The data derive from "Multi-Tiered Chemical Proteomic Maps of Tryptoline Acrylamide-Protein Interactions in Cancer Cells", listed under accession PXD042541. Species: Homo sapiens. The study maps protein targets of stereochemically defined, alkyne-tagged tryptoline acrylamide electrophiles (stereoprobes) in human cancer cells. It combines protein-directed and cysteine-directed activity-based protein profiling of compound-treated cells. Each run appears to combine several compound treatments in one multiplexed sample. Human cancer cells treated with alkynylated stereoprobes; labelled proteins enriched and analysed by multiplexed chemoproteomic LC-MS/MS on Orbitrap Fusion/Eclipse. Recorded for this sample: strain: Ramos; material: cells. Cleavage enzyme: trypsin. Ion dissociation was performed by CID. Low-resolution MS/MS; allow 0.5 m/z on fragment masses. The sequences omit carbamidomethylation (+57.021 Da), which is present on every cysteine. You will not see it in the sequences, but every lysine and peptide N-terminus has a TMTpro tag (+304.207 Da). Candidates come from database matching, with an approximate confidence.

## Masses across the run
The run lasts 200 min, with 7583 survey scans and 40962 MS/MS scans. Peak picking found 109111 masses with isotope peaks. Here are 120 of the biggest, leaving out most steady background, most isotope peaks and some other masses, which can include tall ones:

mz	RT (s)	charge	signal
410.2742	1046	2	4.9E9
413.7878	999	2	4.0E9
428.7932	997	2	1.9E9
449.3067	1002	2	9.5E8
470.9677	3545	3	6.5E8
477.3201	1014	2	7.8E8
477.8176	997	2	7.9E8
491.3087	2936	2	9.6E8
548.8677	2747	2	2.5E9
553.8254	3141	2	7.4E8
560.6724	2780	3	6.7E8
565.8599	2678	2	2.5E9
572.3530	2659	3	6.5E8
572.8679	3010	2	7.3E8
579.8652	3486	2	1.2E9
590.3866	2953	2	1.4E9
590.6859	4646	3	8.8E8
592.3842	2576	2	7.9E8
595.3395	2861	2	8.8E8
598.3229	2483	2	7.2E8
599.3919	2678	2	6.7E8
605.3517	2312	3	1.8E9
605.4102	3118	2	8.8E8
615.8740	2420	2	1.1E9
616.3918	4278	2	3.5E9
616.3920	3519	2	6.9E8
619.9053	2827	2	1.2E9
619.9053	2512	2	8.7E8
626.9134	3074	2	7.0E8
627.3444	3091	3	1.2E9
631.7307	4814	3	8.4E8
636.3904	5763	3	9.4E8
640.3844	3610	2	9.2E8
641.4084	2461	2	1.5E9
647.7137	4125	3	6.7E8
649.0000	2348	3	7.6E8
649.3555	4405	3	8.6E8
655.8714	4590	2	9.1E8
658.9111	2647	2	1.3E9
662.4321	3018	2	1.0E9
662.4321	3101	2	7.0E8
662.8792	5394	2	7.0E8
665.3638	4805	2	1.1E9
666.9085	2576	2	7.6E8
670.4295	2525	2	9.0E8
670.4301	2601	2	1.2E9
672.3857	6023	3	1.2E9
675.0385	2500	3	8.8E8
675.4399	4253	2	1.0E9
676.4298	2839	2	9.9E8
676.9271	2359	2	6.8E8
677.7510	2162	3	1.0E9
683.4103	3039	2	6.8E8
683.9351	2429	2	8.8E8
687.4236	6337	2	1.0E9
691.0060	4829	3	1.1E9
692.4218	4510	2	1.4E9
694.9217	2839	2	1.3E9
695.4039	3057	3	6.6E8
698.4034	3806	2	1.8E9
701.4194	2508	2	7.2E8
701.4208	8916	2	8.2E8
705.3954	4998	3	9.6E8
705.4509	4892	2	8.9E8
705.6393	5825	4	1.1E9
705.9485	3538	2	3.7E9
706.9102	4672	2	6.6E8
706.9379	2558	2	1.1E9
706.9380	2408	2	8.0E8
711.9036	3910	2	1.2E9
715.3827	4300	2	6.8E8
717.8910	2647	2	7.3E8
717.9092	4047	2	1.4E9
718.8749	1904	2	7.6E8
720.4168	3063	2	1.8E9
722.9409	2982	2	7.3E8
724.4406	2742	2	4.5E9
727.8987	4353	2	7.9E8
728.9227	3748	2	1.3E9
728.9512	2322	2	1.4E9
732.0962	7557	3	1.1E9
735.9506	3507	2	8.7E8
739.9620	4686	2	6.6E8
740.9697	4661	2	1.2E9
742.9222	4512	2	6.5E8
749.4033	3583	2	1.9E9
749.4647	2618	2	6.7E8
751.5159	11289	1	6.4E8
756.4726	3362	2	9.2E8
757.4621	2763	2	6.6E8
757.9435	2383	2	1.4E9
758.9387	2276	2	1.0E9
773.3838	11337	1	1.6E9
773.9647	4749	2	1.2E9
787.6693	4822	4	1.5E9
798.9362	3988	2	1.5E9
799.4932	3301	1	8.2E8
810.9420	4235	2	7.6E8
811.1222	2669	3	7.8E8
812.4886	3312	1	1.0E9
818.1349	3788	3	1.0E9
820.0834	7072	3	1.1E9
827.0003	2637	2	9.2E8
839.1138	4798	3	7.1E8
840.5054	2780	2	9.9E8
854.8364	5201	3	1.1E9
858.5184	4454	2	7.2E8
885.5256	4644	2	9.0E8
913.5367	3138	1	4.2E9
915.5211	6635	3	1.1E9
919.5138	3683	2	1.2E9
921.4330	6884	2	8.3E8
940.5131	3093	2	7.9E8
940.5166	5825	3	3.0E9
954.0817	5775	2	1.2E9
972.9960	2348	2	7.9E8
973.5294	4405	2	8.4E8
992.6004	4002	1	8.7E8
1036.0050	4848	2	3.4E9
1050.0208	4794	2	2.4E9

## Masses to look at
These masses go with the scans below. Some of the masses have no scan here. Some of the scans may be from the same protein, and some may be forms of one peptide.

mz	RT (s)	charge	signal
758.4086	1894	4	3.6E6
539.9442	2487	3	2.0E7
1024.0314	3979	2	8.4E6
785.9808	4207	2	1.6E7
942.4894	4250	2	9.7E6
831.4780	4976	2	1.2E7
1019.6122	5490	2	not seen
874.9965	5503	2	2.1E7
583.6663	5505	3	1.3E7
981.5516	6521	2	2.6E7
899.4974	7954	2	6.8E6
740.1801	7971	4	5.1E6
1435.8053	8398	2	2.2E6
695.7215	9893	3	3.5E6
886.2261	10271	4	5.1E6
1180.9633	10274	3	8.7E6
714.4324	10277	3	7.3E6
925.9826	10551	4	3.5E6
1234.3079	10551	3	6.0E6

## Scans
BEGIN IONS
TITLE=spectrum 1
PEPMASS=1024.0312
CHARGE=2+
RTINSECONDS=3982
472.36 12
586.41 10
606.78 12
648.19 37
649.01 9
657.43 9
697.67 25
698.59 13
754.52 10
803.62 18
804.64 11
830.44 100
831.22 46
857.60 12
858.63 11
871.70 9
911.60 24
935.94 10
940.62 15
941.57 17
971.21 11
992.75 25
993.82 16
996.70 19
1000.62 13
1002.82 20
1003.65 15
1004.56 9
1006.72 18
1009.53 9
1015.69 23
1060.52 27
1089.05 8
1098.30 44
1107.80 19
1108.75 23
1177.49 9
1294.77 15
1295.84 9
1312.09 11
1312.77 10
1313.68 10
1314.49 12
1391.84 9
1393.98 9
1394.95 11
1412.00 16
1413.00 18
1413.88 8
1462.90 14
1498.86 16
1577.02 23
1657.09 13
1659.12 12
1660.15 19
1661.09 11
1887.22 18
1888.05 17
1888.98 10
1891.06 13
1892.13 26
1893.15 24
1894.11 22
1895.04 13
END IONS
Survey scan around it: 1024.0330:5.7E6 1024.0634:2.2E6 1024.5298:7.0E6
Interpretation: SGTGFGESYSLANPSIR (90%)
Assignments:
  1107.80 y10
  940.62 b7
  857.60 y8
  472.36 y4
  754.52 b5
  586.41 y5
  1009.53 b8-H2O
  657.43 y6

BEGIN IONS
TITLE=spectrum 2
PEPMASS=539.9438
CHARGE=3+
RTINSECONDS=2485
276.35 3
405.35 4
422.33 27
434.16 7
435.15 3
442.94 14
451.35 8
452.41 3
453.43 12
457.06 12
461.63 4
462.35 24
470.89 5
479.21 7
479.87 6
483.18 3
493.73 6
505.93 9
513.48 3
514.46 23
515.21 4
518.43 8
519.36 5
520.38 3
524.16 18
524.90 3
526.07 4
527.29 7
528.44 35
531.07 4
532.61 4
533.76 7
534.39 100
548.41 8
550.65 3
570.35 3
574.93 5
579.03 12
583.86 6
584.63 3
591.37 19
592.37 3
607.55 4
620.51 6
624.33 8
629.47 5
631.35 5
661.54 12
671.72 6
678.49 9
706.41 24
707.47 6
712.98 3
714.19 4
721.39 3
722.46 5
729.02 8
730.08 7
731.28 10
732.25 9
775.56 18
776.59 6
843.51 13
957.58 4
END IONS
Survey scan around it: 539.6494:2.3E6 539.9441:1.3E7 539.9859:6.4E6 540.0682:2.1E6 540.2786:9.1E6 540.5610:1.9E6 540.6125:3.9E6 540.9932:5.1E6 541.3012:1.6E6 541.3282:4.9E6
Interpretation: GWLNHDETWR (99%)
Assignments:
  534.39 p-H2O+++
  422.33 y6++
  462.35 y3
  706.41 y5
  514.46 b6++
  591.37 y4
  775.56 b4
  843.51 y6
  661.54 b3
  457.06 b5++
  579.03 b7++
  548.41 b2
  707.47 y5 isotope
  776.59 b4 isotope
  722.46 b9++
  957.58 y7
  592.37 y4 isotope

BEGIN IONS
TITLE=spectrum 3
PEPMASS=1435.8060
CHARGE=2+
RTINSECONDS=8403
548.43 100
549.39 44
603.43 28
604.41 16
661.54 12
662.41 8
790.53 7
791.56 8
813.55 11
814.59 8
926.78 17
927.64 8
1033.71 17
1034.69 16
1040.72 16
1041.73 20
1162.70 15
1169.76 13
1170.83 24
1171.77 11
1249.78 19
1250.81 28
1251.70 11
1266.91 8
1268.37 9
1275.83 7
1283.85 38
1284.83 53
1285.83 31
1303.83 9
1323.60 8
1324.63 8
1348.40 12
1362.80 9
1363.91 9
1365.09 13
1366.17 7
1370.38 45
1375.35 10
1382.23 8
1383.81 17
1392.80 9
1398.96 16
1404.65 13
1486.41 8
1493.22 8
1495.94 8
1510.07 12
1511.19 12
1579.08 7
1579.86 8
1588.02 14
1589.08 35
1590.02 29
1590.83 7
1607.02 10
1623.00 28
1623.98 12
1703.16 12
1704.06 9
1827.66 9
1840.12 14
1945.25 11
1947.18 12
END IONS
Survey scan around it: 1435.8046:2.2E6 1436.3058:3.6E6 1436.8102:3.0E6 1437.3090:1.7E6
Interpretation: LGQPLLNENPQLSEGWEIPK (99%)
Assignments:
  548.43 y2
  549.39 y2 isotope
  1283.85 b9
  603.43 b3
  1249.78 y8
  926.78 b6
  1033.71 y6
  1040.72 b7
  1162.70 y7
  1588.02 y11
  1169.76 b8
  661.54 y3
  813.55 b5
  1945.25 y14
  1363.91 b10-NH3
  1362.80 y9
  1266.91 b9-NH3
  927.64 b6 isotope
  790.53 y4

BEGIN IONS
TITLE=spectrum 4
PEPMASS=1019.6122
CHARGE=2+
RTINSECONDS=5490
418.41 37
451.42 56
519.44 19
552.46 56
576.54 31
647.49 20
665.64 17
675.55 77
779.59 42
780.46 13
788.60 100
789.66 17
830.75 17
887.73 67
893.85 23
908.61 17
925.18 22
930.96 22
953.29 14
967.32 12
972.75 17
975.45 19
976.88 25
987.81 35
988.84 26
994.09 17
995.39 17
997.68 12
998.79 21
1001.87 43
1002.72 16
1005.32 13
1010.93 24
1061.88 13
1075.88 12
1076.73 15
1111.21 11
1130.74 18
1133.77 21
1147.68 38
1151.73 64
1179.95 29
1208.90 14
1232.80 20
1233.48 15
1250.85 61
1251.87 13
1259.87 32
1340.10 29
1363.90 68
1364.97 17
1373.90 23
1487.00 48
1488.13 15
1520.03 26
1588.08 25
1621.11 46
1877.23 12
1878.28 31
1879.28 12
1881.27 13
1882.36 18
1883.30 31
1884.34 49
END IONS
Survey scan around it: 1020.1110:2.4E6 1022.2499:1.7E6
Interpretation: LTGVIVENENITK (99%)
Assignments:
  788.60 b5
  675.55 b4
  1363.90 y9
  887.73 b6
  1151.73 y7
  1250.85 y8
  451.42 y1
  552.46 y2
  1487.00 b11
  1621.11 y12
  779.59 y4
  418.41 b1
  1259.87 b9
  576.54 b3
  1520.03 y11
  1588.08 b12
  1010.93 p-H2O++
  1373.90 b10
  998.79 b7-H2O
  1133.77 y7-H2O
  647.49 a4 or y3-H2O
  1232.80 y8-H2O
  519.44 b2
  1130.74 b8
  908.61 y5
  665.64 y3
  1364.97 y9 isotope
  789.66 b5 isotope
  1488.13 b11 isotope
  780.46 y4 isotope
  1251.87 y8 isotope

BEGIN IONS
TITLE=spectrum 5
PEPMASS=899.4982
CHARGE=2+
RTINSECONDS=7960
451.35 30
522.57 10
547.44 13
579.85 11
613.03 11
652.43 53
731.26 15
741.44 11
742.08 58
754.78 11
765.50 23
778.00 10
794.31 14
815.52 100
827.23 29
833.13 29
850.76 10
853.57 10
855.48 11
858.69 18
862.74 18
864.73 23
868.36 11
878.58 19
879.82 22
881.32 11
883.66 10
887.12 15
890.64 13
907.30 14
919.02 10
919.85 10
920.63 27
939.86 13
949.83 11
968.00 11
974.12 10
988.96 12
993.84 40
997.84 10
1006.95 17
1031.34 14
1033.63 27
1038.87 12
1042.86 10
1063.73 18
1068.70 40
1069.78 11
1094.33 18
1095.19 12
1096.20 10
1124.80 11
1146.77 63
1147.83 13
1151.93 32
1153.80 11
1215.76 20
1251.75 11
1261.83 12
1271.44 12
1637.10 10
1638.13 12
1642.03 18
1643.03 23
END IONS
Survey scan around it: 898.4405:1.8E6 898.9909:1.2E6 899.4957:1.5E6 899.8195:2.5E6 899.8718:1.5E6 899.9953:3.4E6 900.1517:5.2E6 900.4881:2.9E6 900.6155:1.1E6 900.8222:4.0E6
Interpretation: TMDLPFLEASTLR (90%)
Assignments:
  1146.77 y10
  652.43 b3
  1033.63 y9
  765.50 b4
  1147.83 y10 isotope
  890.64 p-H2O++
  547.44 y5
  1261.83 y11
  1251.75 b8

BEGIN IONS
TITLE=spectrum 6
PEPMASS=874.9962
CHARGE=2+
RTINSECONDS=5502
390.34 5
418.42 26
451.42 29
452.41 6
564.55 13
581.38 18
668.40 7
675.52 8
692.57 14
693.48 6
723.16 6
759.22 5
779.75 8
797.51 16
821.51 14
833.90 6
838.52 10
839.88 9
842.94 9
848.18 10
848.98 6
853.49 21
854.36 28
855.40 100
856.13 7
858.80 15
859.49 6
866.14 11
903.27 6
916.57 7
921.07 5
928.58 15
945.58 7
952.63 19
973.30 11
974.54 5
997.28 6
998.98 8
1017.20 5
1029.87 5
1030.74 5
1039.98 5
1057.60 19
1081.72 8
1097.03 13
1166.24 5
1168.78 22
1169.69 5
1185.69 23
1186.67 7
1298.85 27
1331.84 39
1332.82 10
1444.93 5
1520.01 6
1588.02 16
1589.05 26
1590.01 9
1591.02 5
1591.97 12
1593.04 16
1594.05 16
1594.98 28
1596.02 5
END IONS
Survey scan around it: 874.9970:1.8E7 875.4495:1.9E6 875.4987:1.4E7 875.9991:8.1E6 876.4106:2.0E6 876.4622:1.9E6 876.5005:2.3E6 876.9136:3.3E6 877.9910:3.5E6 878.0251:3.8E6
Interpretation: LYSEMEQLK (99%)
Assignments:
  1331.84 y8
  451.42 y1
  1298.85 b8
  418.42 b1
  1185.69 b7
  1168.78 y7
  952.63 y5
  1057.60 b6
  581.38 b2
  797.51 b4
  928.58 b5
  692.57 y3
  821.51 y4
  564.55 y2
  866.14 p-H2O++
  1332.82 y8 isotope
  675.52 y3-NH3
  1081.72 y6
  668.40 b3
  1186.67 b7 isotope
  693.48 y3 isotope
  452.41 y1 isotope
  1169.69 y7 isotope
  390.34 a1

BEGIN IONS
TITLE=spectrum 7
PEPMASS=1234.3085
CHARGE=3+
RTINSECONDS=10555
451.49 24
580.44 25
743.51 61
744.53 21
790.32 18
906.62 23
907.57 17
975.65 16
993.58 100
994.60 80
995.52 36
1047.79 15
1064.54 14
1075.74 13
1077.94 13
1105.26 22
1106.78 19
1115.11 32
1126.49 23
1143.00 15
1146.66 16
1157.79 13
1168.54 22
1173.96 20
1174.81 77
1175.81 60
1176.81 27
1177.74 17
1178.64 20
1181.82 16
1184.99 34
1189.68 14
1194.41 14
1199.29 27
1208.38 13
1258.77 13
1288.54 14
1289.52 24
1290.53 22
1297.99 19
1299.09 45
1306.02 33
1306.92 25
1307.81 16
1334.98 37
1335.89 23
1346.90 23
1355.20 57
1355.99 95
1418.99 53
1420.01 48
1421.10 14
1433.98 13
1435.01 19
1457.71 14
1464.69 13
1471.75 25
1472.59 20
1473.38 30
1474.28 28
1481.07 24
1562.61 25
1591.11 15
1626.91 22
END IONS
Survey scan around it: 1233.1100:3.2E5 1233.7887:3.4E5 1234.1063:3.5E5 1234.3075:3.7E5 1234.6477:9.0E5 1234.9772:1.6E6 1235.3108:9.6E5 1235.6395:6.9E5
Interpretation: VQQEGQTVMLGNSEFDSLVDLISYYEK (90%)
Assignments:
  993.58 y5
  994.60 y5 isotope
  1174.81 b8
  743.51 y3
  1175.81 b8 isotope
  1418.99 b10
  1420.01 b10 isotope
  1334.98 y8
  1306.02 b9
  1306.92 b9 isotope
  580.44 y2
  1289.52 b21-H2O++
  451.49 y1
  906.62 y4
  1335.89 y8 isotope
  744.53 y3 isotope
  1106.78 y6
  907.57 y4 isotope
  975.65 y5-H2O
  1047.79 y15-H2O++ or a7
  1075.74 b7
  1433.98 y9
  1157.79 b8-NH3

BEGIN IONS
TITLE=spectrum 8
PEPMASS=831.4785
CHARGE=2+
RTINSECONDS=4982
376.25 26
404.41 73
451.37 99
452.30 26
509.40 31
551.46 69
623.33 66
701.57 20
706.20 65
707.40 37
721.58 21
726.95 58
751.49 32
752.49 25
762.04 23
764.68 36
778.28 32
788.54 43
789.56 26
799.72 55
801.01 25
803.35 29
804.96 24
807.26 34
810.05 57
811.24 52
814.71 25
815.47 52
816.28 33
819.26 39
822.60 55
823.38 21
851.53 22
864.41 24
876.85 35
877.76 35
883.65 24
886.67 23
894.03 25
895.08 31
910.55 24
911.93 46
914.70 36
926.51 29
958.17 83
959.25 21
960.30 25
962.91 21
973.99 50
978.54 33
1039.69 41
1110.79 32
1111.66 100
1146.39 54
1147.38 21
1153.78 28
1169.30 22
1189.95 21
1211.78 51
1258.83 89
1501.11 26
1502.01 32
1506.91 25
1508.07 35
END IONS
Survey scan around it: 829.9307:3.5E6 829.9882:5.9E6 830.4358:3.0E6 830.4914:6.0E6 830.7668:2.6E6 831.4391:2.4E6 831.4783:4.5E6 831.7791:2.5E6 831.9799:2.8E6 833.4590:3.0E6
Interpretation: VFPYVEGDK (99%)
Assignments:
  1111.66 y7
  451.37 y1
  1258.83 y8
  404.41 b1
  551.46 b2
  623.33 y3
  822.60 p-H2O++
  1211.78 b8
  1039.69 b6
  376.25 a1
  452.30 y1 isotope
  752.49 y4
  910.55 b5
  851.53 y5

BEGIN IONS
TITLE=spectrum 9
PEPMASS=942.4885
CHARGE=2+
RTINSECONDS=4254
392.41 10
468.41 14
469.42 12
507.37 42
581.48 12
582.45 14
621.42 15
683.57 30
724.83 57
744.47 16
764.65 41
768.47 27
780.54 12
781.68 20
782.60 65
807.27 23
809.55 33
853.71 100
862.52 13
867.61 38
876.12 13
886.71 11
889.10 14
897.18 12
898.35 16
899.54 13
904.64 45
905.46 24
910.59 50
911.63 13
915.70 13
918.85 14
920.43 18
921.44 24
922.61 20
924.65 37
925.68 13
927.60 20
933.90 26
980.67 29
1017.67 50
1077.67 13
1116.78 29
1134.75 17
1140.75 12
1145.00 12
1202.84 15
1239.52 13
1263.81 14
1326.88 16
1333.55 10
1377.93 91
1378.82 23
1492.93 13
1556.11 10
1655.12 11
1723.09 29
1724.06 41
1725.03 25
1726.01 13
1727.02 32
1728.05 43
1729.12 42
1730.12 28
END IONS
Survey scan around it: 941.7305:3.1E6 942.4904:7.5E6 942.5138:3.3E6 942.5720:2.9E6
Interpretation: SDNFVICSVTGAGPR (99%)
Assignments:
  1377.93 y13
  1017.67 y10
  904.64 y9
  507.37 b2
  867.61 b5
  1116.78 y11
  980.67 b6
  768.47 b4
  933.90 p-H2O++
  905.46 y9 isotope
  1378.82 y13 isotope
  744.47 y8
  1326.88 b9
  621.42 b3
  1263.81 y12
  1492.93 y14
  1140.75 b7
  392.41 b1

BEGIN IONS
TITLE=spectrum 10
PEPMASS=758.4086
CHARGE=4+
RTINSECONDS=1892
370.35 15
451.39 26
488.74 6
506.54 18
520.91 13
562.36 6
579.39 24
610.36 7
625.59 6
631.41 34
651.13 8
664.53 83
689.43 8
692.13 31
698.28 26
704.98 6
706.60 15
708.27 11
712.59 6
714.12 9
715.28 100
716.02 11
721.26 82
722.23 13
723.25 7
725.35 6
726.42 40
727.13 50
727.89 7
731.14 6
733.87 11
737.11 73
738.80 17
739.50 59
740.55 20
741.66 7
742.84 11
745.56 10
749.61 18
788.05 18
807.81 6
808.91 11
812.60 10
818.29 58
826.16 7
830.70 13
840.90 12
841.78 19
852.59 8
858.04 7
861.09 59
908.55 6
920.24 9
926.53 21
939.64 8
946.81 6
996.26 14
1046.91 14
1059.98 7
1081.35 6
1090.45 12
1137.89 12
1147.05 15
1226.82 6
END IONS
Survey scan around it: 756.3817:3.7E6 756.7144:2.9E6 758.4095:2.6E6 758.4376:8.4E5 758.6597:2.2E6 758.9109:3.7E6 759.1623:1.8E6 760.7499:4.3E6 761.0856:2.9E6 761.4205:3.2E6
Interpretation: KSEAGHASSPDSEVTSLCQK (99%)
Assignments:
  664.53 b14+++
  739.50 y3
  861.09 b19+++
  818.29 b18+++
  727.13 b16+++ or y10-H2O++
  631.41 b13+++
  451.39 y1
  698.28 b15+++
  579.39 y2
  740.55 y3 isotope
  370.35 y3++
  996.26 b14++
  1046.91 b15++
  1090.45 b16++
  939.64 y5
  852.59 y4
  946.81 b13++
  1226.82 b18++
  562.36 y2-NH3

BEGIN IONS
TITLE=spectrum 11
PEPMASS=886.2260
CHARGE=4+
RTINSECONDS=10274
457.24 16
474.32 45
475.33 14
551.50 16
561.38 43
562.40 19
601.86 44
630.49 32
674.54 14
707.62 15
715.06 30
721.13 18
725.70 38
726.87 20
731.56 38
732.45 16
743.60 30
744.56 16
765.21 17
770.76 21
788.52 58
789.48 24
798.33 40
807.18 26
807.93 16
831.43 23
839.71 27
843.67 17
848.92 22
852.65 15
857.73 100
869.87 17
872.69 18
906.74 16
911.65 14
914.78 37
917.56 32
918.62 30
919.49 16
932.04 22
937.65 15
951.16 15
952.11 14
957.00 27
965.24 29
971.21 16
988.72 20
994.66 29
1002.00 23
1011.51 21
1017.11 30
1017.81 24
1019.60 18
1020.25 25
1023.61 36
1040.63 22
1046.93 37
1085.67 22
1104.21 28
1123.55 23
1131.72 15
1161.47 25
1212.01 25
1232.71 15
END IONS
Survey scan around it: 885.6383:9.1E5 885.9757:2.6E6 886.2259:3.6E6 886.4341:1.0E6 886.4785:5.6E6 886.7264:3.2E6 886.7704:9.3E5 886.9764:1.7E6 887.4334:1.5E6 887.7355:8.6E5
Interpretation: VLIISTSTTNDYTPQVSAITDVEGGLSDALR as its M+1 isotope (98%)
Assignments:
  788.52 y8
  474.32 y4
  561.38 y5
  731.56 y7
  914.78 y18++
  1046.93 y20++
  917.56 y9
  630.49 b3
  743.60 b4
  965.24 y19++
  1104.21 y21++
  1161.47 y22++
  1212.01 y23++
  789.48 y8 isotope
  562.40 y5 isotope
  1019.60 b16++
  732.45 y7 isotope
  744.56 b4 isotope
  1131.72 y11
  1232.71 y12
  475.33 y4 isotope
  674.54 y6

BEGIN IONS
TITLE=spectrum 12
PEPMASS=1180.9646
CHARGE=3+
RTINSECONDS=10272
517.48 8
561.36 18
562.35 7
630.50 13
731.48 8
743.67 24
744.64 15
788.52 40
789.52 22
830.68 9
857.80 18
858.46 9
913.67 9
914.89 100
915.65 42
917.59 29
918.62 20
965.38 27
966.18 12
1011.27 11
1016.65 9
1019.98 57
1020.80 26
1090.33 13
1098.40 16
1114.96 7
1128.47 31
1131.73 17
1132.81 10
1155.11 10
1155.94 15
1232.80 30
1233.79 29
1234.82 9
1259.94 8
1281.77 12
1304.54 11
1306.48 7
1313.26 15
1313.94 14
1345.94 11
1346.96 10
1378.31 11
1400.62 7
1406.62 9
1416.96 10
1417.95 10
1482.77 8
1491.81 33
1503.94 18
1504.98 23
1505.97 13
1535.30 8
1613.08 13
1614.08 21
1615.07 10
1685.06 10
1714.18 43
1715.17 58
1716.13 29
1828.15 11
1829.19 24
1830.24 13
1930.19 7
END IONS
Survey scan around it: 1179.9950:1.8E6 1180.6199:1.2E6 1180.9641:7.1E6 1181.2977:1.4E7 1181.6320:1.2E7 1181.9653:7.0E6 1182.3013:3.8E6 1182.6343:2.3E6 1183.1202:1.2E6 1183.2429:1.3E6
Interpretation: VLIISTSTTNDYTPQVSAITDVEGGLSDALR (99%)
Assignments:
  914.89 y18++
  1019.98 b16++
  1714.18 b13
  788.52 y8
  1232.80 y12
  917.59 y9
  1233.79 y12 isotope
  965.38 y19++
  743.67 b4
  789.52 y8 isotope
  918.62 y9 isotope
  561.36 y5
  1503.94 y15
  1131.73 y11
  744.64 b4 isotope
  1613.08 b12
  630.50 b3
  1345.94 y13
  1828.15 y18
  1132.81 y11 isotope
  1416.96 y14
  1417.95 y14 isotope
  1346.96 y13 isotope
  913.67 b6-H2O
  830.68 b5
  1016.65 y10
  731.48 y7
  517.48 b2
  562.35 y5 isotope

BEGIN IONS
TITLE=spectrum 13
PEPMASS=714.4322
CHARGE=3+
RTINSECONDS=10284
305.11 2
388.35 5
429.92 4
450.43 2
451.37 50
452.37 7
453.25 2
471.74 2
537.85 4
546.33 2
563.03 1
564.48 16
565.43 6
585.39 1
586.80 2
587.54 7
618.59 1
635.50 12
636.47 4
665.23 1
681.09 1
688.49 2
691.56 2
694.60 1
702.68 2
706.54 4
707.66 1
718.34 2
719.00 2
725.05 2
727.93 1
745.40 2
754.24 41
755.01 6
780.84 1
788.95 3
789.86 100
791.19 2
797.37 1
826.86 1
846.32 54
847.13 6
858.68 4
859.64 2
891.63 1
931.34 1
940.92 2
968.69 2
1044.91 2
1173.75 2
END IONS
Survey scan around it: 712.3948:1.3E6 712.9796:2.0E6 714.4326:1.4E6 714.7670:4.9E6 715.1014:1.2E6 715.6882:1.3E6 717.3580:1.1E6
Interpretation: VLVEITDVDFAALK (99%)
Assignments:
  789.86 b12++
  846.32 b13++
  451.37 y1
  754.24 b11++
  564.48 y2
  635.50 y3
  587.54 b8++
  452.37 y1 isotope
  565.43 y2 isotope
  537.85 b7++
  706.54 y4
  636.47 y3 isotope
  858.68 b5
  1173.75 b8
  859.64 b5 isotope
  707.66 y4 isotope

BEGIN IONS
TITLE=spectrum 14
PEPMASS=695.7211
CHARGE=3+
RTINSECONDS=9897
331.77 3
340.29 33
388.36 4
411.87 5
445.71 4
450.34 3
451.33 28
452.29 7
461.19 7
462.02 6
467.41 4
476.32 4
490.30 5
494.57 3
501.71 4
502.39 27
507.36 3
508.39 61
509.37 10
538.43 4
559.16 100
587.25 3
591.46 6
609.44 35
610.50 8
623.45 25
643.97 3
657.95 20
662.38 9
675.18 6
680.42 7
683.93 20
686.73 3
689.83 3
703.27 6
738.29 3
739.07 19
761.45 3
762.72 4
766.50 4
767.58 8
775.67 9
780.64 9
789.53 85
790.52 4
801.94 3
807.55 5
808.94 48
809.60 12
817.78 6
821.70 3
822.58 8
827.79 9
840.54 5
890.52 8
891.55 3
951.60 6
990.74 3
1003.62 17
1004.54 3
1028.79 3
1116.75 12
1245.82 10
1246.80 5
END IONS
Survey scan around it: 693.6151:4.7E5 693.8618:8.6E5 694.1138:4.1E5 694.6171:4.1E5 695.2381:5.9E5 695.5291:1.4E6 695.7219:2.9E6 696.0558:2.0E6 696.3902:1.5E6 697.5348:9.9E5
Interpretation: VDLEELIECATGK (99%)
Assignments:
  559.16 b7++
  789.53 b11++
  508.39 y2
  808.94 b12-H2O++
  609.44 y3
  451.33 y1
  502.39 b6++
  623.45 b8++
  739.07 b10++
  1003.62 b6
  1116.75 b7
  509.37 y2 isotope
  1245.82 b8
  662.38 y4-H2O or y9++
  780.64 b11-H2O++
  890.52 b5
  822.58 y5-H2O
  610.50 y3 isotope
  452.29 y1 isotope
  680.42 y4
  591.46 y3-H2O
  840.54 y5
  1246.80 b8 isotope
  1004.54 b6 isotope
  891.55 b5 isotope
  761.45 b4

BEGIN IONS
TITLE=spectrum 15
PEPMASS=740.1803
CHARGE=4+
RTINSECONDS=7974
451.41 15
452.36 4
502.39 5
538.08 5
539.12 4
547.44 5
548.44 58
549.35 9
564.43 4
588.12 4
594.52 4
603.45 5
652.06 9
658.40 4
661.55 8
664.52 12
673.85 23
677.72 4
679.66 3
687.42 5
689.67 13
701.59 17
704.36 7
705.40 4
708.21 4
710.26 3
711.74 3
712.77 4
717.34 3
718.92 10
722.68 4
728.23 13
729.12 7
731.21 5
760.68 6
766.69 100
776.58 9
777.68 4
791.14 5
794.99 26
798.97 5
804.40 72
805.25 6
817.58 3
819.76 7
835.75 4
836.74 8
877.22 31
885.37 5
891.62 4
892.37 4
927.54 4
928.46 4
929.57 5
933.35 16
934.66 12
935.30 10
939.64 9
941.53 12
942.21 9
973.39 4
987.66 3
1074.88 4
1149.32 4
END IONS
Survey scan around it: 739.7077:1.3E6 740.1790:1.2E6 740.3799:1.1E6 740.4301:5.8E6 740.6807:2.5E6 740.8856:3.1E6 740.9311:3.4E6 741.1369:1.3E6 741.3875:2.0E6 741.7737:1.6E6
Interpretation: EGILIKDFLDEHYDIPK (99%)
Assignments:
  766.69 b14+++
  804.40 b15+++
  548.44 y2
  877.22 b10++
  673.85 b12+++
  451.41 y1
  689.67 b7++
  728.23 b13+++
  941.53 b11++
  939.64 y5
  776.58 y4
  549.35 y2 isotope
  652.06 y8-H2O++
  661.55 y3
  819.76 b9++
  791.14 y10++
  1149.32 b14++
  777.68 y4 isotope
  452.36 y1 isotope

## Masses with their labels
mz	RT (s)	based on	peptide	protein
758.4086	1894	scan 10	KSEAGHASSPDSEVTSLCQK	ZCCHC8
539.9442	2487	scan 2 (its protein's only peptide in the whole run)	GWLNHDETWR	DCAF12 (rests on one peptide)
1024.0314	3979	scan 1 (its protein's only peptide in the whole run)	SGTGFGESYSLANPSIR	INO80 (rests on one peptide)
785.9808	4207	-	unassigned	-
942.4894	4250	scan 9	SDNFVICSVTGAGPR	BOD1L1
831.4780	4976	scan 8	VFPYVEGDK	NSD3
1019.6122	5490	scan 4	LTGVIVENENITK	BOD1L1
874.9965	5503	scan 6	LYSEMEQLK	SHCBP1
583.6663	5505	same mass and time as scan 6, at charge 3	LYSEMEQLK	SHCBP1
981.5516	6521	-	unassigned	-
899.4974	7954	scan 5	TMDLPFLEASTLR	PLCG1
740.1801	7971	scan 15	EGILIKDFLDEHYDIPK	SHCBP1
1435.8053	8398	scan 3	LGQPLLNENPQLSEGWEIPK	ZCCHC8
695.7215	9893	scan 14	VDLEELIECATGK	SHCBP1
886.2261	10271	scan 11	VLIISTSTTNDYTPQVSAITDVEGGLSDALR as its M+1 isotope	BOD1L1
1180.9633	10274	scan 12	VLIISTSTTNDYTPQVSAITDVEGGLSDALR	BOD1L1
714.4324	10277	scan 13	VLVEITDVDFAALK	SHCBP1
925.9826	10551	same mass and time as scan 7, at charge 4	VQQEGQTVMLGNSEFDSLVDLISYYEK	PLCG1
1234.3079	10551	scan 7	VQQEGQTVMLGNSEFDSLVDLISYYEK	PLCG1

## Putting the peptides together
- Scans 3 and 10: 2 peptides of Zinc finger CCHC domain-containing protein 8 (ZCCHC8, Q6NZY4). These scans cover residues 183-202 and 590-609 of its 707 residues.
- Scans 4, 9, 11 and 12: 3 peptides of Biorientation of chromosomes in cell division protein 1-like 1 (BOD1L1, Q8NFC6). These scans cover residues 1390-1402, 1736-1750 and 2070-2100 of its 3051 residues.
- Scans 5 and 7: 2 peptides of 1-phosphatidylinositol 4,5-bisphosphate phosphodiesterase gamma-1 (PLCG1, P19174). These scans cover residues 227-239 and 717-743 of its 1290 residues.
- Scans 6, 13, 14 and 15: 4 peptides of SHC SH2 domain-binding protein 1 (SHCBP1, Q8NEM2). These scans cover residues 126-139, 288-296, 512-528 and 583-595 of its 672 residues.